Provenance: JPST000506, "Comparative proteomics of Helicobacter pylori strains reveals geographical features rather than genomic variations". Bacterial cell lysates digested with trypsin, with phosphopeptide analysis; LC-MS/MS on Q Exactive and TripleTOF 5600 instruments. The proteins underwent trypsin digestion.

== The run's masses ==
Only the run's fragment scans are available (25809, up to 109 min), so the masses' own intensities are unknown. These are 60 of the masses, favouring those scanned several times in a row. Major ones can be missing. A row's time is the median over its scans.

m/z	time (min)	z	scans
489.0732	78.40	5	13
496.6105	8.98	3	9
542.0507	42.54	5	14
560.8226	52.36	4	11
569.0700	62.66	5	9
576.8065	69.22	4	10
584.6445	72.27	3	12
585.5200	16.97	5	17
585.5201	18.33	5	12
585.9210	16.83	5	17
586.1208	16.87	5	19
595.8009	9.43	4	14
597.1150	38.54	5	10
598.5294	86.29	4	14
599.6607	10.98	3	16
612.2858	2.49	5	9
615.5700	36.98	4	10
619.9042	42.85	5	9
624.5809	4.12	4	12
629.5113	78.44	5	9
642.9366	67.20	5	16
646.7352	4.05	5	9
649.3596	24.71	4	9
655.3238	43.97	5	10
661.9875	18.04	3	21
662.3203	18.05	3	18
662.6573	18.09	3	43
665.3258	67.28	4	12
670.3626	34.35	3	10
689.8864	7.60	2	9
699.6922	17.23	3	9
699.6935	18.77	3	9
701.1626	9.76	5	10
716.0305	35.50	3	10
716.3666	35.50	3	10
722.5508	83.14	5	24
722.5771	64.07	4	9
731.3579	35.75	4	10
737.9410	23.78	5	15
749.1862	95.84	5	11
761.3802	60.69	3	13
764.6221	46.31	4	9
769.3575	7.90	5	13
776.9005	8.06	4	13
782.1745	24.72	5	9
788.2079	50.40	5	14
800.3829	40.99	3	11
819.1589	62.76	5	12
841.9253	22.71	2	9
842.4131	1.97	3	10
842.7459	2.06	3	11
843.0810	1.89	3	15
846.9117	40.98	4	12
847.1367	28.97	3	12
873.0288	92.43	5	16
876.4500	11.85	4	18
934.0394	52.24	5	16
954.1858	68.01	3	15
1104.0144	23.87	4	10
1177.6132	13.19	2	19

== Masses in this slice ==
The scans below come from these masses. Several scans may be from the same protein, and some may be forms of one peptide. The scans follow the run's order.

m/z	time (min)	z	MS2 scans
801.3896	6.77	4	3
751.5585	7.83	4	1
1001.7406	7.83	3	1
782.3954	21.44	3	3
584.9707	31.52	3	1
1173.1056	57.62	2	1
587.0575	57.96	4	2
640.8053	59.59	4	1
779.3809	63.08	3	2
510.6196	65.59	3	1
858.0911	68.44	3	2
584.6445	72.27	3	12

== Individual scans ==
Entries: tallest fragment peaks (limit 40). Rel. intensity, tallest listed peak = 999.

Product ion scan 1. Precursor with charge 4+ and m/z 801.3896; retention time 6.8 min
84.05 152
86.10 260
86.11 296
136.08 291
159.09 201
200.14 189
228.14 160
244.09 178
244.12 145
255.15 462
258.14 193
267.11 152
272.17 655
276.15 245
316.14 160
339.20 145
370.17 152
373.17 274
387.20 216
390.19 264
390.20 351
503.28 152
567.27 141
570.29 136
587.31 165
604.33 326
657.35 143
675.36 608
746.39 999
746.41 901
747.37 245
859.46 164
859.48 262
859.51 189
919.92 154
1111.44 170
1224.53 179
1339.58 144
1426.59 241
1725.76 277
Annotation: y2 276.15 | y3 390.20 | y4 503.28 | y5 604.33 | y6 675.36 | y7 746.41 | y8 859.48 | b3 387.20 | b14 1725.76 | b15++ 919.92 | y2-H2O 258.14 | y3-NH3 373.17 | y5-NH3 587.31 | y6-H2O 657.35 | a2 272.17 | NE internal 244.09 | EH internal 267.11 | imm L/I 86.10 | imm Y 136.08 | imm W 159.09
Top candidate: WLSDLC(+57.02)QEQGIEHEIIYTQIAATINEK
Posterior probability: 90%

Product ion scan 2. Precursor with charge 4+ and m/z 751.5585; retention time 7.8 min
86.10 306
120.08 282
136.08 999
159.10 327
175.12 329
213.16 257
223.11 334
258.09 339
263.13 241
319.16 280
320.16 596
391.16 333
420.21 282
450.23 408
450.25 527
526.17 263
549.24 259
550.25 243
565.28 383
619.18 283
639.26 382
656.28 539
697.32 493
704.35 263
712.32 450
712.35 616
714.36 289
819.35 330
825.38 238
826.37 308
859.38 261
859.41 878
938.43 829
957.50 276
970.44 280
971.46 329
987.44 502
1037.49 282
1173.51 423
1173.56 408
Annotation: y1 175.12 | y3 450.25 | y4 565.28 | y5 712.35 | y6 859.41 | y8 1173.56 | b7 819.35 | y7-NH3 970.44 | b5-NH3 526.17 | b6-NH3 639.26 | imm Y 136.08
Top candidate: NPNC(+57.02)GLYSYSDTNSPC(+57.02)WQFFDQFR
Posterior probability: 90%

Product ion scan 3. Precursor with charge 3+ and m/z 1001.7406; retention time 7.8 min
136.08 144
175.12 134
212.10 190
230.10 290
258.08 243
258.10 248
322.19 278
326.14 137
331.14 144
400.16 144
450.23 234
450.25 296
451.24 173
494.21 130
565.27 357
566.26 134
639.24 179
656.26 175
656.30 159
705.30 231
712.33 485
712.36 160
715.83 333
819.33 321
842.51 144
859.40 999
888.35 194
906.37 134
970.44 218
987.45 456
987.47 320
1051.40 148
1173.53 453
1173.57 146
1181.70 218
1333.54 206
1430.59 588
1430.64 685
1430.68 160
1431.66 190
The same neutral mass as scan 2, in a different charge state and at about the same time. Recurring here: scan 2's y1, y3, y4, y6 and y8.
Annotation: y1 175.12 | y2 322.19 | y3 450.25 | y4 565.27 | y6 859.40 | y7 987.47 | y8 1173.57 | y10 1430.64 | y10++ 715.83 | b2 212.10 | b3 326.14 | b8 906.37 | y7-NH3 970.44 | b6-NH3 639.24 | b8-H2O 888.35 | C(+57.02)GLY internal 494.21
Top candidate: NPNC(+57.02)GLYSYSDTNSPC(+57.02)WQFFDQFR
Posterior probability: 90%

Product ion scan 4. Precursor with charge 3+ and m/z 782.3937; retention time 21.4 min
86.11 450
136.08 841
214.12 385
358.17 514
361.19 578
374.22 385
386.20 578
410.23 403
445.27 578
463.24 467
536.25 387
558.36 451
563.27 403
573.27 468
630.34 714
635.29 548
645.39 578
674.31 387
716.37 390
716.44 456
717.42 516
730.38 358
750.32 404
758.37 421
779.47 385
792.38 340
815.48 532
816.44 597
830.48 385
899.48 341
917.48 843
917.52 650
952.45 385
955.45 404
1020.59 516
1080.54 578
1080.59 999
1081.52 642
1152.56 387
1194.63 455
Annotation: y5 558.36 | y6 645.39 | y7 716.44 | y8 830.48 | y9 917.52 | y10 1080.59 | b2 214.12 | b3 361.19 | b10 1081.52 | b11 1152.56 | imm Y 136.08
Top candidate: VNFFATC(+57.02)LGAAIYSNASLNAIK
Posterior probability: 90%

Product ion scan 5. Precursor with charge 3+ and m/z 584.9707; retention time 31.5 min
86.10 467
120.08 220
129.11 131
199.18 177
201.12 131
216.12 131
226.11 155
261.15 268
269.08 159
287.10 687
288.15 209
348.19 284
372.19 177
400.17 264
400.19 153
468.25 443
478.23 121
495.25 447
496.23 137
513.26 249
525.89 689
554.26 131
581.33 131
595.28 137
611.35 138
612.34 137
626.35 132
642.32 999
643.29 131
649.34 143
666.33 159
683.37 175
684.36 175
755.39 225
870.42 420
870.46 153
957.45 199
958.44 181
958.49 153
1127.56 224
Annotation: y2 261.15 | y3 348.19 | y4 495.25 | y5 642.32 | y8 957.45 | y10 1127.56 | b3 287.10 | b5 513.26 | b6 626.35 | b7 683.37 | y4-NH3 478.23 | b5-NH3 496.23 | b7-NH3 666.33 | LS internal 201.12
Top candidate: DGNLIIGLSN(+0.98)IFFSNK
Posterior probability: 95%

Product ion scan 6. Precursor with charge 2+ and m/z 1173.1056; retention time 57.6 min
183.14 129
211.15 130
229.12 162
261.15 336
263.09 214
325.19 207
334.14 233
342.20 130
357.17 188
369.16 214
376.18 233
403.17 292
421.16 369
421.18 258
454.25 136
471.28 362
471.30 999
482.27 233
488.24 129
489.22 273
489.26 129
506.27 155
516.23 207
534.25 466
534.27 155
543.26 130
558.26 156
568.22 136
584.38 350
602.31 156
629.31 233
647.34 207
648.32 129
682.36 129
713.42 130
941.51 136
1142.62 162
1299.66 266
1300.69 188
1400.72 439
Annotation: y2 261.15 | y4 471.30 | y5 584.38 | y6 713.42 | y8 941.51 | y13 1400.72 | b4 421.18 | b5 534.25 | b6 647.34 | b4-H2O 403.17 | AFD internal 334.14 | DLI internal 342.20 | FDL internal 376.18
Top candidate: SAFDLIINATSASLNNELPLNK
Posterior probability: 90%

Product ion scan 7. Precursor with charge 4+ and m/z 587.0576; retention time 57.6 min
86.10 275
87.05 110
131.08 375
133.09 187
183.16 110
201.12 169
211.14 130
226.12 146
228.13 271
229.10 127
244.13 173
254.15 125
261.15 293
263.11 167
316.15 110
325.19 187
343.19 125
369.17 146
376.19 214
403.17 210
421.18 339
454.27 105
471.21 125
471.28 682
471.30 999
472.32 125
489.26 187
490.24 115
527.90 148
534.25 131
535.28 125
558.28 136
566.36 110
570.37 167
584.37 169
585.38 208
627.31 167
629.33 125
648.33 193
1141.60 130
The same neutral mass as scan 6, at another charge and at about the same time. The peaks in common include scan 6's b4, b5, y2, y4 and y5.
Annotation: y2 261.15 | y4 471.30 | y5 584.37 | y10 1141.60 | b4 421.18 | b5 534.25 | y2-NH3 244.13 | y4-NH3 454.27 | b4-H2O 403.17 | b6-H2O 629.33 | LNNE internal 471.21 | FDLI internal 489.26
Top candidate: SAFDLIINATSASLNNELPLNK
Posterior probability: 90%

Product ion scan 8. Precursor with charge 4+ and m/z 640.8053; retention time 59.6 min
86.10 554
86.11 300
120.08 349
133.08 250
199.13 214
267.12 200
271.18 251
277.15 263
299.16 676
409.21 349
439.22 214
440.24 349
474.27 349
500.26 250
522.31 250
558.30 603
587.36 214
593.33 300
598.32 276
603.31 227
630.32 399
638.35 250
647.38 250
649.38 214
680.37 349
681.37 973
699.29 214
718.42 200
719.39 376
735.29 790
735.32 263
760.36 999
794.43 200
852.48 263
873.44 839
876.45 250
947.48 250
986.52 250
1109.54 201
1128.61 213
Annotation: none made
Top candidate: unknown

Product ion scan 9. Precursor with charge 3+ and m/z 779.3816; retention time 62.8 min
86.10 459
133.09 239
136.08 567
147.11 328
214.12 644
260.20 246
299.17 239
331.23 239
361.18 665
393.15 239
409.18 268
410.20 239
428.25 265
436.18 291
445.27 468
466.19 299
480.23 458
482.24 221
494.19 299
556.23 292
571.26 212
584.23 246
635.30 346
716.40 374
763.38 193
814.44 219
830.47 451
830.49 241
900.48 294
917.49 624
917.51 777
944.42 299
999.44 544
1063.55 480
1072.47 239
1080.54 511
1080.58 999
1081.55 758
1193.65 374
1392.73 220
Relative to scan 4, the neutral mass is about 9.04 Da lighter. The peaks in common include that scan's b2, b3, y8, y9 and y10. Moved by the same mass: that scan's b10 to 1072.47.
Annotation: y1 147.11 | y2 260.20 | y3 331.23 | y4 445.27 | y8 830.47 | y9 917.51 | y10 1080.58 | y11 1193.65 | y14 1392.73 | b2 214.12 | b3 361.18 | b8 944.42 | b10 1072.47 | y4-NH3 428.25 | y9-NH3 900.48 | y10-NH3 1063.55 | LNA internal 299.17 | C(+47.98)LGA internal 393.15 | YSNA internal 436.18 | imm Y 136.08
Top candidate: VNFFATC(+47.98)LGAAIYSNASLNAIK
Posterior probability: 80%

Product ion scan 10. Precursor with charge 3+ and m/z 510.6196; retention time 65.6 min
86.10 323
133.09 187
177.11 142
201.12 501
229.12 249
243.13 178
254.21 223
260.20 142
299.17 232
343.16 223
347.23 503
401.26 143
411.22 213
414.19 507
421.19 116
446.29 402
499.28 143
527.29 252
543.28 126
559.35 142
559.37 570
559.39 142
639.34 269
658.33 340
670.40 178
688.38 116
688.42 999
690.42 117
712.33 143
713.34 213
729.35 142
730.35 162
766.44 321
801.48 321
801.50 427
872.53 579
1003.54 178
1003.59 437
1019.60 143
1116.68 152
Annotation: y2 260.20 | y3 347.23 | y4 446.29 | y5 559.37 | y6 688.42 | y7 801.50 | y7++ 401.26 | y8 872.53 | y9 1003.59 | y10 1116.68 | b2 229.12 | b3 343.16 | b4 414.19 | b6 658.33 | b7 729.35 | b7-NH3 712.33 | a2 201.12
Top candidate: DLNALMALELVSLK
Posterior probability: 99%

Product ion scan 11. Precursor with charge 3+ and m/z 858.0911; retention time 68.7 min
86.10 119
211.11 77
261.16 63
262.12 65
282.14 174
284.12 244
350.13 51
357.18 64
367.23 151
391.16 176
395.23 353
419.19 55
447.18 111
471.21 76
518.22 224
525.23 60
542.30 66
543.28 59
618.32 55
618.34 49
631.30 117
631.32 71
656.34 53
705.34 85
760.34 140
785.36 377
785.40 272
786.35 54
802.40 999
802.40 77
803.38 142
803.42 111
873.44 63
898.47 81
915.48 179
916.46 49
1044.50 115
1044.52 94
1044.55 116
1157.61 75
Annotation: y2 261.16 | y6 618.32 | y7 705.34 | y8 802.40 | y9 915.48 | y10 1044.52 | y11 1157.61 | b2 211.11 | b3 282.14 | b4 395.23 | b5 542.30 | b6 656.34 | b7 785.40 | b8 898.47 | y8-NH3 785.36 | a4 367.23 | PAD internal 284.12 | ADY internal 350.13 | FNE internal 391.16 | PADY internal 447.18 | PADYA internal 518.22
Top candidate: LN(-17.03)AIFNEIPADYAIELPSTNAANK
Posterior probability: 70%

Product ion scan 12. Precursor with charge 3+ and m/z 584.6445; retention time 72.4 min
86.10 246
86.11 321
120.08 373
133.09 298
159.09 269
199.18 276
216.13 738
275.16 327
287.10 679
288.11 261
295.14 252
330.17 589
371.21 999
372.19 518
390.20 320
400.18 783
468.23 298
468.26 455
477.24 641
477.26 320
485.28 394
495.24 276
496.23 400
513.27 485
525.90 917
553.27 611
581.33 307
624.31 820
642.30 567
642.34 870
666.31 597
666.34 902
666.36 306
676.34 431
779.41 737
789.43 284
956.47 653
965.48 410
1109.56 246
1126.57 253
Against scan 5, this peptide measures about 0.98 Da lighter. The peaks in common include that scan's b3, b5 and y5. Moved by the same mass: that scan's y8 to 956.47, y10 to 1126.57.
Annotation: y5 642.34 | y8 956.47 | y10 1126.57 | b3 287.10 | b4 400.18 | b5 513.27 | y3-H2O 330.17 | y4-H2O 477.24 | y5-H2O 624.31 | y10-NH3 1109.56 | b5-NH3 496.23 | b7-NH3 666.34 | imm L/I 86.10 | imm F 120.08
Top candidate: DGNLIIGLSNIFFSNK
Posterior probability: 90%

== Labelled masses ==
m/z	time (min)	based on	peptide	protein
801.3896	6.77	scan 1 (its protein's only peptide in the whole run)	WLSDLC(+57.02)QEQGIEHEIIYTQIAATINEK	tRNA 2-thiocytidine(32) synthetase TtcA (A0A0B2EHT0) (rests on one peptide)
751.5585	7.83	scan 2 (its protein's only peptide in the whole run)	NPNC(+57.02)GLYSYSDTNSPC(+57.02)WQFFDQFR	TonB-dependent receptor family protein (A0A7K1P0Z6) (rests on one peptide)
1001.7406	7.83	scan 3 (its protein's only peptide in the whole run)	NPNC(+57.02)GLYSYSDTNSPC(+57.02)WQFFDQFR	TonB-dependent receptor family protein (A0A7K1P0Z6) (rests on one peptide)
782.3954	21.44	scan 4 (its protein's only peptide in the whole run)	VNFFATC(+57.02)LGAAIYSNASLNAIK	(Fe-S)-binding protein (A0AB37V004) (rests on one peptide)
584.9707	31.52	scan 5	DGNLIIGLSN(+0.98)IFFSNK	a variant or close relative of dsbK
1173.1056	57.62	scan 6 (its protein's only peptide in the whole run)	SAFDLIINATSASLNNELPLNK	shikimate dehydrogenase (NADP(+)) (A0AAE7P5V1) (rests on one peptide)
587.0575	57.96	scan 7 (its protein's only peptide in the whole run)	SAFDLIINATSASLNNELPLNK	shikimate dehydrogenase (NADP(+)) (A0AAE7P5V1) (rests on one peptide)
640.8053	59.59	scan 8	not assigned	-
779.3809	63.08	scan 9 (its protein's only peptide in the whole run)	VNFFATC(+47.98)LGAAIYSNASLNAIK (uncertain)	(Fe-S)-binding protein (A0AB37V004), if the peptide is right (rests on one peptide)
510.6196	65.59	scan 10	DLNALMALELVSLK	Anaphase-promoting protein (A0A7K1NZI2)
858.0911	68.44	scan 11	LN(-17.03)AIFNEIPADYAIELPSTNAANK (uncertain)	a variant or close relative of dsbK, if the peptide is right
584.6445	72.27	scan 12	DGNLIIGLSNIFFSNK	a variant or close relative of dsbK